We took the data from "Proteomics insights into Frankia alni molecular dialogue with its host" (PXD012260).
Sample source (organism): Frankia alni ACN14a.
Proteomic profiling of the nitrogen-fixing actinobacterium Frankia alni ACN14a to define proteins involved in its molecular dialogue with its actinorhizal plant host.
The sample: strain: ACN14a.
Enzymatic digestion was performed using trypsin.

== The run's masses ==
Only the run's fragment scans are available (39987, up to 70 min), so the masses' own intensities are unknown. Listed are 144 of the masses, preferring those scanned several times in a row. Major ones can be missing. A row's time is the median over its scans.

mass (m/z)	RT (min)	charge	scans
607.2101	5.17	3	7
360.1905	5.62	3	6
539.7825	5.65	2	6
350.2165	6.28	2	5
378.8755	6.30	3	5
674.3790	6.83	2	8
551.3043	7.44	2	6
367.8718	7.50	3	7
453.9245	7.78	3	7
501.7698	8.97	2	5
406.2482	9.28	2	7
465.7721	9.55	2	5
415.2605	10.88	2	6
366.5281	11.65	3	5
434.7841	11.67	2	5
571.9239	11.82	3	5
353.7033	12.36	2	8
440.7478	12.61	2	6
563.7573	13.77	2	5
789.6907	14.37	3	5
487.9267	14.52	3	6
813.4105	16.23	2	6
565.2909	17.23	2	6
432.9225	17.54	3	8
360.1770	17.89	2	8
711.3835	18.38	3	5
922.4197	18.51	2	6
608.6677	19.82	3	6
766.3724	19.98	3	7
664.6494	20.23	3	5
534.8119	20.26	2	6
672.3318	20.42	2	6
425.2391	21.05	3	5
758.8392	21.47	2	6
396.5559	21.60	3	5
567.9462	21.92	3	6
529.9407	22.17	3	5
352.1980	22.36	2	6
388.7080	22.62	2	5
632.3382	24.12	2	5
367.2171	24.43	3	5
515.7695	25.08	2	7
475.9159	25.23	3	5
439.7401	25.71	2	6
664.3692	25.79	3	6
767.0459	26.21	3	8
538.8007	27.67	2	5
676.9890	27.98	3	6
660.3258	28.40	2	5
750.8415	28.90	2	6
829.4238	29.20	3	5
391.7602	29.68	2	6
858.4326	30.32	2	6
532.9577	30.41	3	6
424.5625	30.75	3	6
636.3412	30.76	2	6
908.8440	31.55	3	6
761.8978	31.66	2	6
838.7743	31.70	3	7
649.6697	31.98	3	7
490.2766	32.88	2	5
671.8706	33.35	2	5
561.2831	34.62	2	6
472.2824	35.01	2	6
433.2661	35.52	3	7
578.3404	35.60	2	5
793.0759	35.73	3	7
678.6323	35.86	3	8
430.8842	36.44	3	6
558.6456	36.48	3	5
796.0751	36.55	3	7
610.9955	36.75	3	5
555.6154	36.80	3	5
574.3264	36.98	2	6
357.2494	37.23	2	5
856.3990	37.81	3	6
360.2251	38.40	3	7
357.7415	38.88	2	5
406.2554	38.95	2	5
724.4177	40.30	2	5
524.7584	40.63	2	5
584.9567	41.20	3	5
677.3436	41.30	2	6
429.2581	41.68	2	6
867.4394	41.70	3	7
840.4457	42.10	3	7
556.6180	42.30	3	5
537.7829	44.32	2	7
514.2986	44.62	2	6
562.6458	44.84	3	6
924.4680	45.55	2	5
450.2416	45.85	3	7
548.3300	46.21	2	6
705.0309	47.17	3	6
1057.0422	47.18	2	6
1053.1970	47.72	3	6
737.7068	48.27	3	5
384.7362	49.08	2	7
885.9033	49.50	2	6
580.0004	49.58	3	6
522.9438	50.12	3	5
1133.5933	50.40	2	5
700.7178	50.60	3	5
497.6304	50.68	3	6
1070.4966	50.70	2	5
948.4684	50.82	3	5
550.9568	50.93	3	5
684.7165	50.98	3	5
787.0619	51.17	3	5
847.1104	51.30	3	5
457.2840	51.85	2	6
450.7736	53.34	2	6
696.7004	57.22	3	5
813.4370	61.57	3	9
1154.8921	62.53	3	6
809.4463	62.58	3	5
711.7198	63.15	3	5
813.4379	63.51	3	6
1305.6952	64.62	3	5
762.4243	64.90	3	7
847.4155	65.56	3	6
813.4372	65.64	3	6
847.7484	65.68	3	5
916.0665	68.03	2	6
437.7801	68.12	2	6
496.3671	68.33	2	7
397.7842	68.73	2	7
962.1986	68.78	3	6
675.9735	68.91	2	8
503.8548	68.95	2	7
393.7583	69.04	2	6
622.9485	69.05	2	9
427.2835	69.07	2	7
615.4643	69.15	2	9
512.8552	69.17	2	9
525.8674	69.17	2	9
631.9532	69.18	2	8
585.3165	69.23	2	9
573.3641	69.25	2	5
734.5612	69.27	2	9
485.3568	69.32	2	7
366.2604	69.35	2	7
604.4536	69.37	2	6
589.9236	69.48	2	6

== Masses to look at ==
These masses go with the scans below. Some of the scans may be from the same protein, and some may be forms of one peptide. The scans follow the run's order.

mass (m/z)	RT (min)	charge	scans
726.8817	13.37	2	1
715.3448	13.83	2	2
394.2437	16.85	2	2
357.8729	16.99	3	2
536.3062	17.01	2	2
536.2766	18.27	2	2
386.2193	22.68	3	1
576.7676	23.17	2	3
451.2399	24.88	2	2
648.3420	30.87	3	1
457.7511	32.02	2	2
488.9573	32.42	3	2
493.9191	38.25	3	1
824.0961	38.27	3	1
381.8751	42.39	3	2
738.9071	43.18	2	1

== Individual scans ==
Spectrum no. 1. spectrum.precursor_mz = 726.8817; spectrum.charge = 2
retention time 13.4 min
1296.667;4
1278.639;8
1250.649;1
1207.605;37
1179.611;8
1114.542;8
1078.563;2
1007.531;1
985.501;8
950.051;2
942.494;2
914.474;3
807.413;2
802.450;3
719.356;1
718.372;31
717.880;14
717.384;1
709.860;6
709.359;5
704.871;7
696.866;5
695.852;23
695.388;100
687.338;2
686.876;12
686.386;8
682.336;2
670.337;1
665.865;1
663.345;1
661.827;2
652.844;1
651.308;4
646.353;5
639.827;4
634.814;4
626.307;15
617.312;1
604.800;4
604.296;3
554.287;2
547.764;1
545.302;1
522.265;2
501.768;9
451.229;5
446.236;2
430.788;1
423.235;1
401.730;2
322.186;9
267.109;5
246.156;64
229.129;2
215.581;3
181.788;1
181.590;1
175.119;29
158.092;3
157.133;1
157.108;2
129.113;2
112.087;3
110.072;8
Fragment ions: y1 (175.119), y2 (246.156), y4 (446.236), y5 (545.302), y6 (646.353), y7 (802.450), y7^2 (401.730), y9^2 (501.768), y11^2 (634.814), y12^2 (670.337), b3 (322.186), b4 (451.229), b5 (522.265), b6 (651.308), b7 (807.413), b9 (1007.531), b10 (1078.563), b11 (1207.605), b12 (1278.639), b12^2 (639.827), y1-18 (157.108), y1-17 (158.092), y2-17 (229.129), y8-17 (914.474), y9-17 (985.501), y10-17 (1114.542), y11-17^2 (626.307), y12-17^2 (661.827), a2 (157.133), a4 (423.235), a11 (1179.611), a12 (1250.649), precursor-18^2 (717.880), precursor-17^2 (718.372), int. HE (267.109), immonium H (110.072), immonium R-17 (112.087), immonium R (129.113)
Shortlist:
- LAHEAERTVAEAR [99%]
Protein: Transaldolase (tal, Q0RH18)

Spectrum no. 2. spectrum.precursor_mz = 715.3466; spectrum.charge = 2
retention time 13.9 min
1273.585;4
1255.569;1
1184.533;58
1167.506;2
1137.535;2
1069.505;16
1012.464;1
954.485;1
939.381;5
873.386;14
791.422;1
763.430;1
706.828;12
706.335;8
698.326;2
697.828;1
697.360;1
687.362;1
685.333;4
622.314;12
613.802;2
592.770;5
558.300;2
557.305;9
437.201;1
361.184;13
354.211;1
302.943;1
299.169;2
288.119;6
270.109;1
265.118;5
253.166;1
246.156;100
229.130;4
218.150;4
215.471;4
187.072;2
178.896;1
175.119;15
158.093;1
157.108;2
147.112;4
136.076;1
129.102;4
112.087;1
Fragment ions: y1 (175.119), y2 (246.156), y3 (361.184), y7 (873.386), y7^2 (437.201), y10^2 (622.314), b2 (187.072), b3 (288.119), b5 (557.305), b7 (791.422), b8 (954.485), b9 (1069.505), b10 (1184.533), b10^2 (592.770), b11 (1255.569), y1-18 (157.108), y1-17 (158.093), y2-17 (229.130), y8-17 (1012.464), y10-17^2 (613.802), b3-18 (270.109), b10-17 (1167.506), precursor-18^2 (706.335), precursor-17^2 (706.828), immonium R-17 (112.087), immonium Y (136.076)
Shortlist:
- GETIRPHYDDAR [99%]
Protein: Transaldolase (tal, Q0RH18)

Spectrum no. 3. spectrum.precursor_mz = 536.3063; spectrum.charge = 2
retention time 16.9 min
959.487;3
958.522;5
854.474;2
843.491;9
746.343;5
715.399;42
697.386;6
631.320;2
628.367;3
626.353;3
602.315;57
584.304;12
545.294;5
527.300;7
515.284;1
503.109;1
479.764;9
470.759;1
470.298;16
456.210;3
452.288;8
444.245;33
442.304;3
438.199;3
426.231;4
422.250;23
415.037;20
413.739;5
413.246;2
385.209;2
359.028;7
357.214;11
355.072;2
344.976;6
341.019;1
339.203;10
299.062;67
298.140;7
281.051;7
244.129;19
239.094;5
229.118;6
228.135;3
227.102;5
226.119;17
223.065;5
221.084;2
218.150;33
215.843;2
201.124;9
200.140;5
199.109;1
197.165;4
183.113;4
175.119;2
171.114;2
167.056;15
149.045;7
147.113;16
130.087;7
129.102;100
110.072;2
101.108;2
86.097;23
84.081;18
Fragment ions: y1 (147.113), y2 (218.150), y4 (444.245), y5 (545.294), y6 (602.315), y7 (715.399), y8 (843.491), y8^2 (422.250), y9 (958.522), y9^2 (479.764), b2 (229.118), b3 (357.214), b4 (470.298), b6 (628.367), y1-18 (129.102), y1-17 (130.087), y2-18 (200.140), y4-18 (426.231), y6-18 (584.304), y7-18 (697.386), y8-18^2 (413.246), y8-17^2 (413.739), y9-18^2 (470.759), b3-18 (339.203), b4-18 (452.288), a2 (201.124), a4 (442.304), precursor-18^2 (527.300), int. IG (171.114), int. TP (199.109), int. PE (227.102), int. DK (244.129), int. PEA (298.140), immonium K-17 (84.081), immonium L/I (86.097), immonium K (101.108)
Shortlist:
- LDKIGTPEAK [99%]
Protein: Transaldolase (tal, Q0RH18)

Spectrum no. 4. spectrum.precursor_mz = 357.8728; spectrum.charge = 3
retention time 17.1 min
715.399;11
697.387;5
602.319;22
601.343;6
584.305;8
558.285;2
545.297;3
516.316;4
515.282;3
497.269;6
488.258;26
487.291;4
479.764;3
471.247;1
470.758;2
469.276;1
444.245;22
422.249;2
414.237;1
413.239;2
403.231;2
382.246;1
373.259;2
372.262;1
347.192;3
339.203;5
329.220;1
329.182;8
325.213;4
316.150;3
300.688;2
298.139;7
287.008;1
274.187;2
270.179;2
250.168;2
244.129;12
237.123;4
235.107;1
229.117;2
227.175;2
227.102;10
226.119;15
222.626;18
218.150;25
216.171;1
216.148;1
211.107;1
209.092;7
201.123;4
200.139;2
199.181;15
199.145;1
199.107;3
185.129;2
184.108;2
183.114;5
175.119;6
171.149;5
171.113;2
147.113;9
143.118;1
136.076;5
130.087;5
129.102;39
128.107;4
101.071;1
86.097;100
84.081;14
Same neutral mass as scan 3, at another charge and at about the same time. Shared peaks include scan 3's y1, y2, y4, y5, y6, y7, y8^2 and y9^2.
Fragment ions: y1 (147.113), y2 (218.150), y3 (347.192), y4 (444.245), y4^2 (222.626), y5 (545.297), y6 (602.319), y7 (715.399), y8^2 (422.249), y9^2 (479.764), b2 (229.117), y1-18 (129.102), y1-17 (130.087), y2-18 (200.139), y3-18 (329.182), y6-18 (584.305), y7-18 (697.387), y9-18^2 (470.758), y9-17^2 (471.247), b2-18 (211.107), b3-18 (339.203), a2 (201.123), a3 (329.220), int. IG-28 (143.118), int. IG (171.113), int. TP (199.107), int. PE-18 (209.092), int. PE (227.102), int. DK (244.129), int. PEA (298.139), int. DKIG (414.237), immonium K-17 (84.081), immonium L/I (86.097)
Shortlist:
- LDKIGTPEAK [99%]
Protein: Transaldolase (tal, Q0RH18)

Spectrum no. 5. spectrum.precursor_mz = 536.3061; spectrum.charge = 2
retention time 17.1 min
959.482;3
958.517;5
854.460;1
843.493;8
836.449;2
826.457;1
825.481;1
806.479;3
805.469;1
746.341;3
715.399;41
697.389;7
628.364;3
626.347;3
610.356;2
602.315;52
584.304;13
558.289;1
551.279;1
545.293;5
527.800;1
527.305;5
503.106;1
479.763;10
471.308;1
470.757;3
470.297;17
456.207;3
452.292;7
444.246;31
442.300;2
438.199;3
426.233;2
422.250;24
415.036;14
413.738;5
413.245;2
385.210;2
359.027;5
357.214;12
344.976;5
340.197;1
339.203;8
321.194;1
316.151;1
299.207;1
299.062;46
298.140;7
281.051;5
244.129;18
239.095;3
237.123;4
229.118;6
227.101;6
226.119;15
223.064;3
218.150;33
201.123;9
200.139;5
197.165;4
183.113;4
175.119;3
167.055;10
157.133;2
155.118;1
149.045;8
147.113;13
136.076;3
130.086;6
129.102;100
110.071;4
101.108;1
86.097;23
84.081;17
Same precursor as scan 3 and at about the same time. Recurring here: scan 3's y4, y5, y6, y7, y8, y8^2, y9 and y9^2.
Fragment ions: y1 (147.113), y2 (218.150), y4 (444.246), y5 (545.293), y6 (602.315), y7 (715.399), y8 (843.493), y8^2 (422.250), y9 (958.517), y9^2 (479.763), b2 (229.118), b3 (357.214), b4 (470.297), b6 (628.364), b8 (854.460), y1-18 (129.102), y1-17 (130.086), y2-18 (200.139), y4-18 (426.233), y6-18 (584.304), y7-18 (697.389), y8-18 (825.481), y8-18^2 (413.245), y8-17^2 (413.738), y9-18^2 (470.757), b3-18 (339.203), b4-18 (452.292), b6-18 (610.356), b8-18 (836.449), a2 (201.123), a4 (442.300), precursor-18^2 (527.305), int. PE (227.101), int. DK (244.129), int. PEA (298.140), int. KIG (299.207), immonium K-17 (84.081), immonium L/I (86.097), immonium K (101.108)
Shortlist:
- LDKIGTPEAK [99%]
Protein: Transaldolase (tal, Q0RH18)

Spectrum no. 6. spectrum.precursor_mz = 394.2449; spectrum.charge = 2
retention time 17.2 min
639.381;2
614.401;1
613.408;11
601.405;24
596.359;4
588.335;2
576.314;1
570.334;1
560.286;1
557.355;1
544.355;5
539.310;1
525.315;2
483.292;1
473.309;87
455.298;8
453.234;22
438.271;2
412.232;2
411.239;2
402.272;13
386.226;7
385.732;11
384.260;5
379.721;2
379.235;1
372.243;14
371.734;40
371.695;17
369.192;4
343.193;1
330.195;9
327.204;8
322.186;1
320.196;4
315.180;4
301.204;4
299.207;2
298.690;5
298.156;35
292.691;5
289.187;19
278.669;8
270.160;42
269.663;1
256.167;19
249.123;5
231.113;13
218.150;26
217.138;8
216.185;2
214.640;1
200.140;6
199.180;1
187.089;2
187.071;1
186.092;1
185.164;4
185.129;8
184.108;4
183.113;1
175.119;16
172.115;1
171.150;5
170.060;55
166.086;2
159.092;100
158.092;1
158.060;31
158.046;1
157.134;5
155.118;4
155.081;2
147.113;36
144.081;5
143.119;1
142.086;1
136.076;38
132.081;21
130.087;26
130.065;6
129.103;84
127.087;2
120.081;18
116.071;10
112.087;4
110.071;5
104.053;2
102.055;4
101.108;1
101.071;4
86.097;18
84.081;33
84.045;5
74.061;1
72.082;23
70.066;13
Fragment ions: y1 (147.113), y2 (218.150), y3 (289.187), y4 (402.272), y5 (473.309), y6 (601.405), y6^2 (301.204), b2 (315.180), b5 (570.334), y1-18 (129.103), y1-17 (130.087), y2-18 (200.140), y4-18 (384.260), y6-17^2 (292.691), b2-17 (298.156), b3-17 (369.192), precursor-17^2 (385.732), int. ALA (256.167), int. ALAA (327.204), immonium K-17 (84.081), immonium L/I (86.097), immonium K (101.108), immonium W (159.092)
Shortlist:
- WKALAAK [99%]
Protein: Transaldolase (tal, Q0RH18)

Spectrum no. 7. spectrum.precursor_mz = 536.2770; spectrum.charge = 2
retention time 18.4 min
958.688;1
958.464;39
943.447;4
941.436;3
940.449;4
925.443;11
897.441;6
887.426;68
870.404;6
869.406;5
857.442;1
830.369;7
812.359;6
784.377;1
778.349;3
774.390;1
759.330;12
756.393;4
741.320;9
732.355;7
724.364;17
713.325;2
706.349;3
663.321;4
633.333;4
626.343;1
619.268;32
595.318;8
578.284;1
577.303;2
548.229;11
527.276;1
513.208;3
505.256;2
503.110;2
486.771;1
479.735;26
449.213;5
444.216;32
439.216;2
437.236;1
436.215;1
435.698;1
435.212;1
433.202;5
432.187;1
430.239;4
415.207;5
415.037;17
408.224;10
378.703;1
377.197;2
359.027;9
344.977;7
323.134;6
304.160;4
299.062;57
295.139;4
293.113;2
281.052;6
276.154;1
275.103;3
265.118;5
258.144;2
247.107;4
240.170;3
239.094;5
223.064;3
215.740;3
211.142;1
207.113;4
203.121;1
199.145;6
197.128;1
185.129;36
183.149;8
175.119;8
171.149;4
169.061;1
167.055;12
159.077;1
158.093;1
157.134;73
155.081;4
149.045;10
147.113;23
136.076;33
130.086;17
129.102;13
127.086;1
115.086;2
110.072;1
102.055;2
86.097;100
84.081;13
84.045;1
Fragment ions: y1 (147.113), y2 (276.154), y3 (439.216), y4 (595.318), y5 (724.364), y6 (887.426), y6^2 (444.216), y7 (958.464), y7^2 (479.735), b2 (185.129), b5 (633.333), b7 (925.443), y1-18 (129.102), y1-17 (130.086), y2-18 (258.144), y4-18 (577.303), y5-18 (706.349), y6-18 (869.406), y6-17 (870.404), y6-18^2 (435.212), y6-17^2 (435.698), y7-18 (940.449), y7-17 (941.436), a2 (157.134), a7 (897.441), precursor-18^2 (527.276), int. YE-28 (265.118), int. YE-18 (275.103), int. YE (293.113), int. YER (449.213), immonium E-18 (84.045), immonium K-17 (84.081), immonium L/I (86.097), immonium E (102.055), immonium Y (136.076)
Shortlist:
- LAYERYEK [99%]
Protein: Transaldolase (tal, Q0RH18)
Likely also present: EGGPIADEER/2 at m/z 536.75, with y1 (175.119), y2 (304.160), y3 (433.202), y4 (548.229), y5 (619.268), y6 (732.355), y9 (943.447)

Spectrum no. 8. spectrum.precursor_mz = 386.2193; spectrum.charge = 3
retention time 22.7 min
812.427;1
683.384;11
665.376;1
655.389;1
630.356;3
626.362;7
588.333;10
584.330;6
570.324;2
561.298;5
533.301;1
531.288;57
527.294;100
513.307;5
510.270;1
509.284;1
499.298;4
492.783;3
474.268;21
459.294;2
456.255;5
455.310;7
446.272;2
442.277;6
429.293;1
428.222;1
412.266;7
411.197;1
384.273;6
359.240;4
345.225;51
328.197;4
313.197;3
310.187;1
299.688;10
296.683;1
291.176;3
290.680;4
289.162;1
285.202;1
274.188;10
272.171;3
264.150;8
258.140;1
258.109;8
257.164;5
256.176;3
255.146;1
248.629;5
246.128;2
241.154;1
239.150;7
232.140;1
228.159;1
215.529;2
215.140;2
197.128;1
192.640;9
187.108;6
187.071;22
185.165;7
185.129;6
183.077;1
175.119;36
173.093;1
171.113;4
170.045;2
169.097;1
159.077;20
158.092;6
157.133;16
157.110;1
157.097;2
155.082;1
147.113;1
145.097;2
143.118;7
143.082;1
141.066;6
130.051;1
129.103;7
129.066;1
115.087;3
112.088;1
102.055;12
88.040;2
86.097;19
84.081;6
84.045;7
Fragment ions: y1 (175.119), y2 (274.188), y3 (345.225), y4 (474.268), y5 (531.288), y6 (630.356), b2 (256.176), b3 (313.197), b4 (412.266), b5 (527.294), b5^2 (264.150), b6 (626.362), b7 (683.384), b8 (812.427), y1-18 (157.110), y1-17 (158.092), y2-17 (257.164), y3-17 (328.197), y4-18 (456.255), b2-17 (239.150), b5-18 (509.284), b5-17 (510.270), b5-18^2 (255.146), b7-18 (665.376), a3 (285.202), a4 (384.273), a5 (499.298), a7 (655.389), int. GV-28 (129.103), int. AV-28 (143.118), int. GV (157.097), int. GE-28 (159.077), int. AV (171.113), int. GE (187.071), int. GEA (258.109), int. RGVD (428.222), immonium E-18 (84.045), immonium D (88.040), immonium E (102.055), immonium R-17 (112.088)
Shortlist:
- VRGVDVGEAVR [99%]
Protein: Transaldolase (tal, Q0RH18)

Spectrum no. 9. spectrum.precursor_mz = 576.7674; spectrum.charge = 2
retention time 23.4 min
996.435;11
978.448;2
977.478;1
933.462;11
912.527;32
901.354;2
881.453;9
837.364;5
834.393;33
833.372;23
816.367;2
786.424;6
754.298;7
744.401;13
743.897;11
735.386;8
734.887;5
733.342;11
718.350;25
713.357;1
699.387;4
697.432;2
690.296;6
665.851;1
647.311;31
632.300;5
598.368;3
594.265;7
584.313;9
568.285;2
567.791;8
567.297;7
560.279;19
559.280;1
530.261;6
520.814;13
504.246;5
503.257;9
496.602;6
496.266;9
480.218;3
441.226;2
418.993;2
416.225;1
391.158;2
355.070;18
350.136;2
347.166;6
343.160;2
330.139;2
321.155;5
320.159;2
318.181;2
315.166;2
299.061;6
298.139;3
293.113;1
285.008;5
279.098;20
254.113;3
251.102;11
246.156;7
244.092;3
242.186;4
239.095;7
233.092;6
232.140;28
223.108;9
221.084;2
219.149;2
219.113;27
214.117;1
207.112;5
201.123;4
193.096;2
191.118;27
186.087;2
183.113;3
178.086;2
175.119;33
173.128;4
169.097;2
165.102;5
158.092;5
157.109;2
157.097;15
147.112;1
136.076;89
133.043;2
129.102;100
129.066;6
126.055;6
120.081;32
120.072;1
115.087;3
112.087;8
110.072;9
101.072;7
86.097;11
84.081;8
Fragment ions: y1 (175.119), y2 (232.140), y3 (347.166), y5 (503.257), y6 (560.279), y7 (647.311), y8 (718.350), y9 (833.372), y10 (996.435), b2 (157.097), b3 (320.159), y1-18 (157.109), y1-17 (158.092), y3-17 (330.139), a2 (129.102), int. GGV (214.117), int. YD-28 (251.102), int. YD (279.098), int. YDA (350.136), immonium R-17 (112.087), immonium Y (136.076)
Shortlist:
- GVYDASGGVDGR [99%]
Protein: Transaldolase (tal, Q0RH18)
Likely also present: AFVTTQEEAR/2 at m/z 576.29, with b2 (219.113), y2 (246.156), b3 (318.181), y5 (632.300), y6 (733.342), y7 (834.393), y8 (933.462)

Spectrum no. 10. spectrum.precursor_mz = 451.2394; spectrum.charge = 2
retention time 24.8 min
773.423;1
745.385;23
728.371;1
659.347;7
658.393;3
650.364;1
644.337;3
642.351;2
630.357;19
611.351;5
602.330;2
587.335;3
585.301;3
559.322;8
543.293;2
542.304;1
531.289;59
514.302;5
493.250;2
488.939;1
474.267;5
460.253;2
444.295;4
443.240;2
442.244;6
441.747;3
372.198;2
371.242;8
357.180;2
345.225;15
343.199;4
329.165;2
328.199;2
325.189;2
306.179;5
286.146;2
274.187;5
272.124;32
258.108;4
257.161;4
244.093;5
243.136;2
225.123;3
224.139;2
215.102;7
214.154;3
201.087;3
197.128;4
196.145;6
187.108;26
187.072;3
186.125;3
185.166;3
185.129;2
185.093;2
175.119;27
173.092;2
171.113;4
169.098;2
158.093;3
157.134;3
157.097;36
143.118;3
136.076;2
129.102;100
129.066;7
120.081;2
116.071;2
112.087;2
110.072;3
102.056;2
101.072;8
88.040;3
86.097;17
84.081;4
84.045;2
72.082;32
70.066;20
Against scan 8, the neutral mass is about 255.17 Da lighter. Shared peaks include scan 8's y1, y2, y3, y4, y5 and y6. Shifted by that mass: that scan's b4 to 157.097 (b2 here), b5 to 272.124 (b3 here).
Fragment ions: y1 (175.119), y2 (274.187), y3 (345.225), y4 (474.267), y5 (531.289), y6 (630.357), y7 (745.385), b2 (157.097), b3 (272.124), y1-17 (158.093), y2-17 (257.161), y3-17 (328.199), a2 (129.102), int. AV-28 (143.118), int. AV (171.113), int. EA-28 (173.092), int. GE (187.072), int. VD-28 (187.108), int. EA (201.087), int. VD (215.102), int. GEA (258.108), immonium V (72.082), immonium E-18 (84.045), immonium D (88.040), immonium E (102.056), immonium R-17 (112.087)
Shortlist:
- GVDVGEAVR [99%]
Protein: Transaldolase (tal, Q0RH18)

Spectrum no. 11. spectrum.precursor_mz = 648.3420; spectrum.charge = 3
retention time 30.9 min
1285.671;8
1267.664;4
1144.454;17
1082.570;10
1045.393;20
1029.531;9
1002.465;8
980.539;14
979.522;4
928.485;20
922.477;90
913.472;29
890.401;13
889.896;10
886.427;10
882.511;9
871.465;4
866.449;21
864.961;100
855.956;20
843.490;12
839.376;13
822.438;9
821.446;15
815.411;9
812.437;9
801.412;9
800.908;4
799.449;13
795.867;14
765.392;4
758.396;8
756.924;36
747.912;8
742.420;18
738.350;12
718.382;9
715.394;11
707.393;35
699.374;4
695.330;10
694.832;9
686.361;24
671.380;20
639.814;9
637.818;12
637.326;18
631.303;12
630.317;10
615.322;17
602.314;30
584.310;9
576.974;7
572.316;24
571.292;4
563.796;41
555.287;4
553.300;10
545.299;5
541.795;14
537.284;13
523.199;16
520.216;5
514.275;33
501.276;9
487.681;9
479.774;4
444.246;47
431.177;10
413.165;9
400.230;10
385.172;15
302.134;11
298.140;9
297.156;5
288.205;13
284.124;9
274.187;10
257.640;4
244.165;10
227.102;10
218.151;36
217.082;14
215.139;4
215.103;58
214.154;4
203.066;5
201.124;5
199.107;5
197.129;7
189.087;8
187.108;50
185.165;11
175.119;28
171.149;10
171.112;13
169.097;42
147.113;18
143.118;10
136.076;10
Against scan 3, this peptide measures about 871.41 Da heavier. The peaks in common include scan 3's y1, y2, y4, y5, y6, y7 and y8.
Fragment ions: y1 (147.113), y2 (218.151), y4 (444.246), y5 (545.299), y6 (602.314), y7 (715.394), y8 (843.490), y13^2 (707.393), y14^2 (756.924), y15^2 (821.446), y16^2 (864.961), y16^3 (576.974), y17^2 (922.477), y17^3 (615.322), b2 (215.103), b3 (302.134), b4 (431.177), y2-17 (201.124), y6-18 (584.310), y14-18^2 (747.912), y15-18^2 (812.437), y16-18^2 (855.956), y17-18^2 (913.472), b3-18 (284.124), b4-18 (413.165), a2 (187.108), int. SE-28 (189.087), int. TP (199.107), int. DS (203.066), int. SE (217.082), int. PE (227.102), int. PEA (298.140), int. GTPE (385.172)
Shortlist:
- VDSEVDARLDKIGTPEAK [99%]
Protein: Transaldolase (tal, Q0RH18)
Likely also present: GLPTGEAVATPAGR/2 at m/z 648.85, with b2 (171.112), y1 (175.119), y4 (400.230), y5 (501.276), y6 (572.316), y7 (671.380), y8 (742.420), y9 (871.465), y10 (928.485), y11 (1029.531)

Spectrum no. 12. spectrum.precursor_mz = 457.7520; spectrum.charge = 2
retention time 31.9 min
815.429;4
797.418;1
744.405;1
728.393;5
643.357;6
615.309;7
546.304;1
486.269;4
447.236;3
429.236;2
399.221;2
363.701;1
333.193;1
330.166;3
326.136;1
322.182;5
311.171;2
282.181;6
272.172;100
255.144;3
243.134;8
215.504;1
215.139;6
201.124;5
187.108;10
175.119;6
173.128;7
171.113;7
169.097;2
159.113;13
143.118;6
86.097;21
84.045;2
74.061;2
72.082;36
Fragment ions: y1 (175.119), y2 (272.172), y4 (486.269), y5 (615.309), y6 (728.393), y7 (815.429), b2 (187.108), b4 (429.236), y2-17 (255.144), y7-18 (797.418), b2-18 (169.097), b3-18 (282.181), a2 (159.113), int. SL-28 (173.128), int. SL (201.124), int. LE-28 (215.139), int. LE (243.134), int. SLE (330.166), immonium V (72.082), immonium E-18 (84.045), immonium L/I (86.097)
Shortlist:
- VSLEVDPR [99%]
Protein: Transaldolase (tal, Q0RH18)
Likely also present: VATPVNWK/2 at m/z 457.76, with b2 (171.113), y2 (333.193), y3 (447.236), y4 (546.304), y5 (643.357), y6 (744.405)

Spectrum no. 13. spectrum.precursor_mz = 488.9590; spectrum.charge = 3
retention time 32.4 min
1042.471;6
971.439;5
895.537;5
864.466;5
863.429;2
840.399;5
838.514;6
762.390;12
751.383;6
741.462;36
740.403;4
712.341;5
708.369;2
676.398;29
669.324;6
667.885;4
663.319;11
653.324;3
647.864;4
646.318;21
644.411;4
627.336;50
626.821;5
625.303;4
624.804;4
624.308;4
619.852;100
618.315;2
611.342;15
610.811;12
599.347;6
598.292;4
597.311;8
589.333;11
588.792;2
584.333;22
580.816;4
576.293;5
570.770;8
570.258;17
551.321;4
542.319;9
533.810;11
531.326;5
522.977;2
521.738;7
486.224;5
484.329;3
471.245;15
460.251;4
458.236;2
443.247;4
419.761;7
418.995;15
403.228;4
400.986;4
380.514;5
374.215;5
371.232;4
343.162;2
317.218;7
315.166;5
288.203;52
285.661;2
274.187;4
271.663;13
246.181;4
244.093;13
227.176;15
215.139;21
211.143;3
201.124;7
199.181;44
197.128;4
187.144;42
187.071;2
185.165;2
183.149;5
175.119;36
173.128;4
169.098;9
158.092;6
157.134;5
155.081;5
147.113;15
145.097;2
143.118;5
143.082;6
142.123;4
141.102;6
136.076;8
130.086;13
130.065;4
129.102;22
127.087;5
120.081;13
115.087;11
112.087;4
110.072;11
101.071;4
Fragment ions: y1 (175.119), y6 (740.403), y9^2 (533.810), y10^2 (584.333), y11^2 (619.852), y12^2 (676.398), b2 (227.176), y1-17 (158.092), y11-17^2 (611.342), y12-17^2 (667.885), a2 (199.181), immonium H (110.072), immonium R-17 (112.087)
Shortlist:
- LLATGIRHDLISR [99%]
Protein: Phosphoesterase (FRAAL5757, Q0RDS7)
Likely also present: RAGWVGPPLKDIR/3 at m/z 488.96, with y2 (288.203), y3 (403.228), b4 (471.245), y4 (531.326), b6 (627.336), y5 (644.411), y6 (741.462), y7 (838.514), y8 (895.537)

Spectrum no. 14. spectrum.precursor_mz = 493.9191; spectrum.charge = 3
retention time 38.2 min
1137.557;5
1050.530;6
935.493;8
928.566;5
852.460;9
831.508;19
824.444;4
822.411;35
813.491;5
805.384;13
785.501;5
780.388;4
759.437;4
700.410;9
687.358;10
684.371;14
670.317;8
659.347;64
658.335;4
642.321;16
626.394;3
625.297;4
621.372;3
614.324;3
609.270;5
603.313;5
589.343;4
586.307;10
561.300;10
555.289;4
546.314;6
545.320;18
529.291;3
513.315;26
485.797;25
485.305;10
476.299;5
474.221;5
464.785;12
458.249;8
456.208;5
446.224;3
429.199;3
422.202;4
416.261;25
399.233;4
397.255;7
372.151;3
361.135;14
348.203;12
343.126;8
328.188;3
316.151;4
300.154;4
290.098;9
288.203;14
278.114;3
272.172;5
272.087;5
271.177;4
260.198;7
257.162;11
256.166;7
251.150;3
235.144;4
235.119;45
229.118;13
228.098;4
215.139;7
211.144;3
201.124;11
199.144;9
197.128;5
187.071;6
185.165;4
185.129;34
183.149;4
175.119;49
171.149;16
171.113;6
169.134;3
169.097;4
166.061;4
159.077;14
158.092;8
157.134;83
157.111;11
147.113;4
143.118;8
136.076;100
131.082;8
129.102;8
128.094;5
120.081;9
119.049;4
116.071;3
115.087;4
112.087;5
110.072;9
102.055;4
Fragment ions: y1 (175.119), y2 (288.203), y3 (416.261), y5 (659.347), y6 (822.411), y7 (935.493), y8 (1050.530), y9 (1137.557), b2 (185.129), b3 (256.166), b7 (658.335), y1-17 (158.092), y2-17 (271.177), y3-17 (399.233), y5-17 (642.321), y6-17 (805.384), a2 (157.134), int. AS-28 (131.082), int. AS (159.077), int. DL-28 (201.124), int. DL (229.118), int. SSD-18 (272.087), int. YN (278.114), int. SSD (290.098), int. SDL (316.151), int. ASSD (361.135), int. NEQ (372.151), immonium E (102.055), immonium R-17 (112.087), immonium Y (136.076)
Shortlist:
- AIASSDLYNEQLR [99%]
Protein: Transaldolase (tal, Q0RH18)

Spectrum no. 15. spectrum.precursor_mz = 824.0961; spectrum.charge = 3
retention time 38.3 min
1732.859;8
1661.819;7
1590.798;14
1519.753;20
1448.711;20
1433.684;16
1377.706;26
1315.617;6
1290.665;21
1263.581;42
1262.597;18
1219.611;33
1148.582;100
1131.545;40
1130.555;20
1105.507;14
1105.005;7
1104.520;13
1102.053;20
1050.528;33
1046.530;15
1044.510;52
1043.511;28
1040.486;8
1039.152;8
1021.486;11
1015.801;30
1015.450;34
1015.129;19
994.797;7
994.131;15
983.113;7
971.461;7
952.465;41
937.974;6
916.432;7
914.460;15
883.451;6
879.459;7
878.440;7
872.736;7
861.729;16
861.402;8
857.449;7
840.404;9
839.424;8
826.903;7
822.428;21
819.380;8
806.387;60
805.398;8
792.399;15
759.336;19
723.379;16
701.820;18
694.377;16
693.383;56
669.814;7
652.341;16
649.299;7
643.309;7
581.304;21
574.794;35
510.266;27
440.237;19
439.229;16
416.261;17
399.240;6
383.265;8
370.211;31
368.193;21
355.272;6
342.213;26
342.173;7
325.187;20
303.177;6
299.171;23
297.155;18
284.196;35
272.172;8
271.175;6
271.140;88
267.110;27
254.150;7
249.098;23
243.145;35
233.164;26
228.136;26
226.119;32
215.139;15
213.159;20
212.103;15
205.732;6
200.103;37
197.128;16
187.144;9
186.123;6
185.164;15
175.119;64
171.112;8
Fragment ions: none made
Shortlist: unidentified

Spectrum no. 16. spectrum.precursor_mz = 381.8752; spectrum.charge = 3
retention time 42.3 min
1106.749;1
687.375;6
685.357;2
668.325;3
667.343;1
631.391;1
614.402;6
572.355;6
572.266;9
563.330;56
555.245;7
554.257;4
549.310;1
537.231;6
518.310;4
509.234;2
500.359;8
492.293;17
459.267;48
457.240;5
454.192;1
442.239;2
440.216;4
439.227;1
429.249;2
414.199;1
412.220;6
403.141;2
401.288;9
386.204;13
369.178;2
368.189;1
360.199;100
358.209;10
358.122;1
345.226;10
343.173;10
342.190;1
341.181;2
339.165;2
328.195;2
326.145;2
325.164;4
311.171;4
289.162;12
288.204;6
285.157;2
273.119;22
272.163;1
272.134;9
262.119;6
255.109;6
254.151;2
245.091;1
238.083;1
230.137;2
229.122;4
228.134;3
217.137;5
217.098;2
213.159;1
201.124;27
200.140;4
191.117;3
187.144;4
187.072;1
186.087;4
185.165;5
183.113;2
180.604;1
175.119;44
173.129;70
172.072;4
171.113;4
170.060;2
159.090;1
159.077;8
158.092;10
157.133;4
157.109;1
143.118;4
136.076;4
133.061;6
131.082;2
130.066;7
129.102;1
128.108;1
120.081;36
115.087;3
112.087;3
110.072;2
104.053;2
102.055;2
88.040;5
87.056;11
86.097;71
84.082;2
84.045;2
Fragment ions: y1 (175.119), y2 (289.162), y3 (360.199), y3^2 (180.604), y4 (459.267), y4^2 (230.137), y5 (572.355), y6 (687.375), b2 (159.077), b3 (273.119), b4 (386.204), b5 (457.240), b6 (572.266), b7 (685.357), y1-18 (157.109), y1-17 (158.092), y2-17 (272.134), y3-18 (342.190), y3-17 (343.173), y4-17 (442.239), b3-18 (255.109), b4-18 (368.189), b4-17 (369.178), b5-18 (439.227), b5-17 (440.216), b6-18 (554.257), b6-17 (555.245), b7-18 (667.343), b7-17 (668.325), a2 (131.082), a4 (358.209), a5 (429.249), int. VA-28 (143.118), int. VA (171.113), int. GN (172.072), int. LV-28 (185.165), int. AN (186.087), int. AD (187.072), int. NL-28 (200.140), int. LV (213.159), int. NL (228.134), int. GNL (285.157), int. NLAD (414.199), immonium L/I (86.097), immonium N (87.056), immonium D (88.040), immonium R-17 (112.087)
Shortlist:
- TGNLADLVANR [99%]
Protein: Transaldolase (tal, Q0RH18)
Likely also present: SLAFGLR/2 at m/z 382.23, with b2 (201.124), b3 (272.163), y2 (288.204), y3 (345.226), y4 (492.293), y5 (563.330)

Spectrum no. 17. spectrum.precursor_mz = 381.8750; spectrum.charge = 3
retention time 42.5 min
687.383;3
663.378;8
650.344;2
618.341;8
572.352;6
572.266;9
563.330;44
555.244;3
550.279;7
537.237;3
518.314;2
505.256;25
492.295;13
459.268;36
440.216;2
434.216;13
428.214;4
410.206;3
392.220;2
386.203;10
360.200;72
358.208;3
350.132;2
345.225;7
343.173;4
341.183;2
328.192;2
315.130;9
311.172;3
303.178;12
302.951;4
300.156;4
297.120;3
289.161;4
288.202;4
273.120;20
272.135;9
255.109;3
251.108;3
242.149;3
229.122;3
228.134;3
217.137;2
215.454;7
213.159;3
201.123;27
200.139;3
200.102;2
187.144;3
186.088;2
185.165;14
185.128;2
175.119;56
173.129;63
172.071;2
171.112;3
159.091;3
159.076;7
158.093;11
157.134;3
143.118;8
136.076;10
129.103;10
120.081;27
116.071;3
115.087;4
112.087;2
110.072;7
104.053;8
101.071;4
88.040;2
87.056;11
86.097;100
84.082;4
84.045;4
The same precursor as scan 16 and at about the same time. The peaks in common include scan 16's b4, b6, y1, y2, y3, y4, y5 and y6.
Fragment ions: y1 (175.119), y2 (289.161), y3 (360.200), y4 (459.268), y5 (572.352), y6 (687.383), b2 (159.076), b3 (273.120), b4 (386.203), b6 (572.266), y1-17 (158.093), y2-17 (272.135), y3-17 (343.173), b3-18 (255.109), b5-17 (440.216), b6-17 (555.244), a4 (358.208), int. VA-28 (143.118), int. LA-28 (157.134), int. VA (171.112), int. GN (172.071), int. LA (185.128), int. LV-28 (185.165), int. AN (186.088), int. NL-28 (200.139), int. LV (213.159), int. NL (228.134), int. LAD (300.156), immonium L/I (86.097), immonium N (87.056), immonium D (88.040), immonium R-17 (112.087)
Shortlist:
- TGNLADLVANR [99%]
Protein: Transaldolase (tal, Q0RH18)

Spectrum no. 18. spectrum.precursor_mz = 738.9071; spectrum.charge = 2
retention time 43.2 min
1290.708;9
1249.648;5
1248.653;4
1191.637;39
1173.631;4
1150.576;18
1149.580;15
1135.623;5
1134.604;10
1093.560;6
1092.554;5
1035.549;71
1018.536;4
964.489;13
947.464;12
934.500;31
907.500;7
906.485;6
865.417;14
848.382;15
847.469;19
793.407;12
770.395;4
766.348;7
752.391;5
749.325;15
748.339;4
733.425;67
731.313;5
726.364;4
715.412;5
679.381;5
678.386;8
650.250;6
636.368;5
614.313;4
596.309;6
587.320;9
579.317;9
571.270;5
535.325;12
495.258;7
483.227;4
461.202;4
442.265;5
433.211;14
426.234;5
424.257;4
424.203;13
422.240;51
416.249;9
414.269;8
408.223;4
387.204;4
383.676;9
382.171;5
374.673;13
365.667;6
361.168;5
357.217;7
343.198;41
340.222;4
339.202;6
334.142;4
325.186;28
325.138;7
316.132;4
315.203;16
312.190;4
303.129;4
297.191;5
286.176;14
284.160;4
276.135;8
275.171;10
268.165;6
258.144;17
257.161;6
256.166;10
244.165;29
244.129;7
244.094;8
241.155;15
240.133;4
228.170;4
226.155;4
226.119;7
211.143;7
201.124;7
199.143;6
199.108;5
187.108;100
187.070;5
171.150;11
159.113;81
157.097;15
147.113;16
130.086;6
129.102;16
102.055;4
Fragment ions: y1 (147.113), y2 (275.171), y3 (422.240), y4 (535.325), y5 (636.368), y6 (733.425), y7 (847.469), y8 (934.500), y9 (1035.549), y10 (1134.604), y11 (1191.637), y12 (1290.708), b2 (187.108), b3 (286.176), b4 (343.198), b5 (442.265), y1-18 (129.102), y1-17 (130.086), y2-18 (257.161), y2-17 (258.144), y6-18 (715.412), y11-18 (1173.631), y11-18^2 (587.320), b3-18 (268.165), b4-18 (325.186), b5-18 (424.257), a2 (159.113), a5 (414.269), int. VG (157.097), int. VV-28 (171.150), int. PT (199.108), int. VV (199.143), int. VT (201.124), int. VVG (256.166), int. FQ (276.135), int. TSN (303.129), int. PTI (312.190), int. NPTI (426.234)
Shortlist:
- SVVGVTSNPTIFQK [99%]
Protein: Transaldolase (tal, Q0RH18)
Likely also present: QEGNHTVVVVGGEIDVYTAPK/3 at m/z 738.05, with y2 (244.165), y3 (315.203), y4 (416.249), y5 (579.317), y6 (678.386), b7 (766.348), y7 (793.407), b8 (865.417), b9 (964.489), y10 (1092.554), y11 (1149.580), y12 (1248.653)

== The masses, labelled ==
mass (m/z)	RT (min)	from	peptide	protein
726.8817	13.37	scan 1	LAHEAERTVAEAR	tal
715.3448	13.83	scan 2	GETIRPHYDDAR	tal
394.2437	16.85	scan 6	WKALAAK	tal
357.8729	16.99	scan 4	LDKIGTPEAK	tal
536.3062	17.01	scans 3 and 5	LDKIGTPEAK	tal
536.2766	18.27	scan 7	LAYERYEK	tal
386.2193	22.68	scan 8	VRGVDVGEAVR	tal
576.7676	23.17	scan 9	GVYDASGGVDGR	tal
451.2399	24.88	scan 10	GVDVGEAVR	tal
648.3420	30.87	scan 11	VDSEVDARLDKIGTPEAK	tal
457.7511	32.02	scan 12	VSLEVDPR	tal
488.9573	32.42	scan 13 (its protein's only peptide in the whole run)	LLATGIRHDLISR	Phosphoesterase (Q0RDS7) (rests on one peptide)
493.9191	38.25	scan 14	AIASSDLYNEQLR	tal
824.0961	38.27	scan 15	unlabelled	-
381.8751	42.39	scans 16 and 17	TGNLADLVANR	tal
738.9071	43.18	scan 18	SVVGVTSNPTIFQK	tal

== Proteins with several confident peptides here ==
- Scans 1, 2, 3, 4, 5, 6, 7, 8, 9, 10, 11, 12, 14, 16, 17 and 18: 13 peptides of Transaldolase (tal, Q0RH18). These scans cover residues 27-64, 68-78, 94-126, 207-224, 237-244, 251-257 and 310-321 of its 371 residues.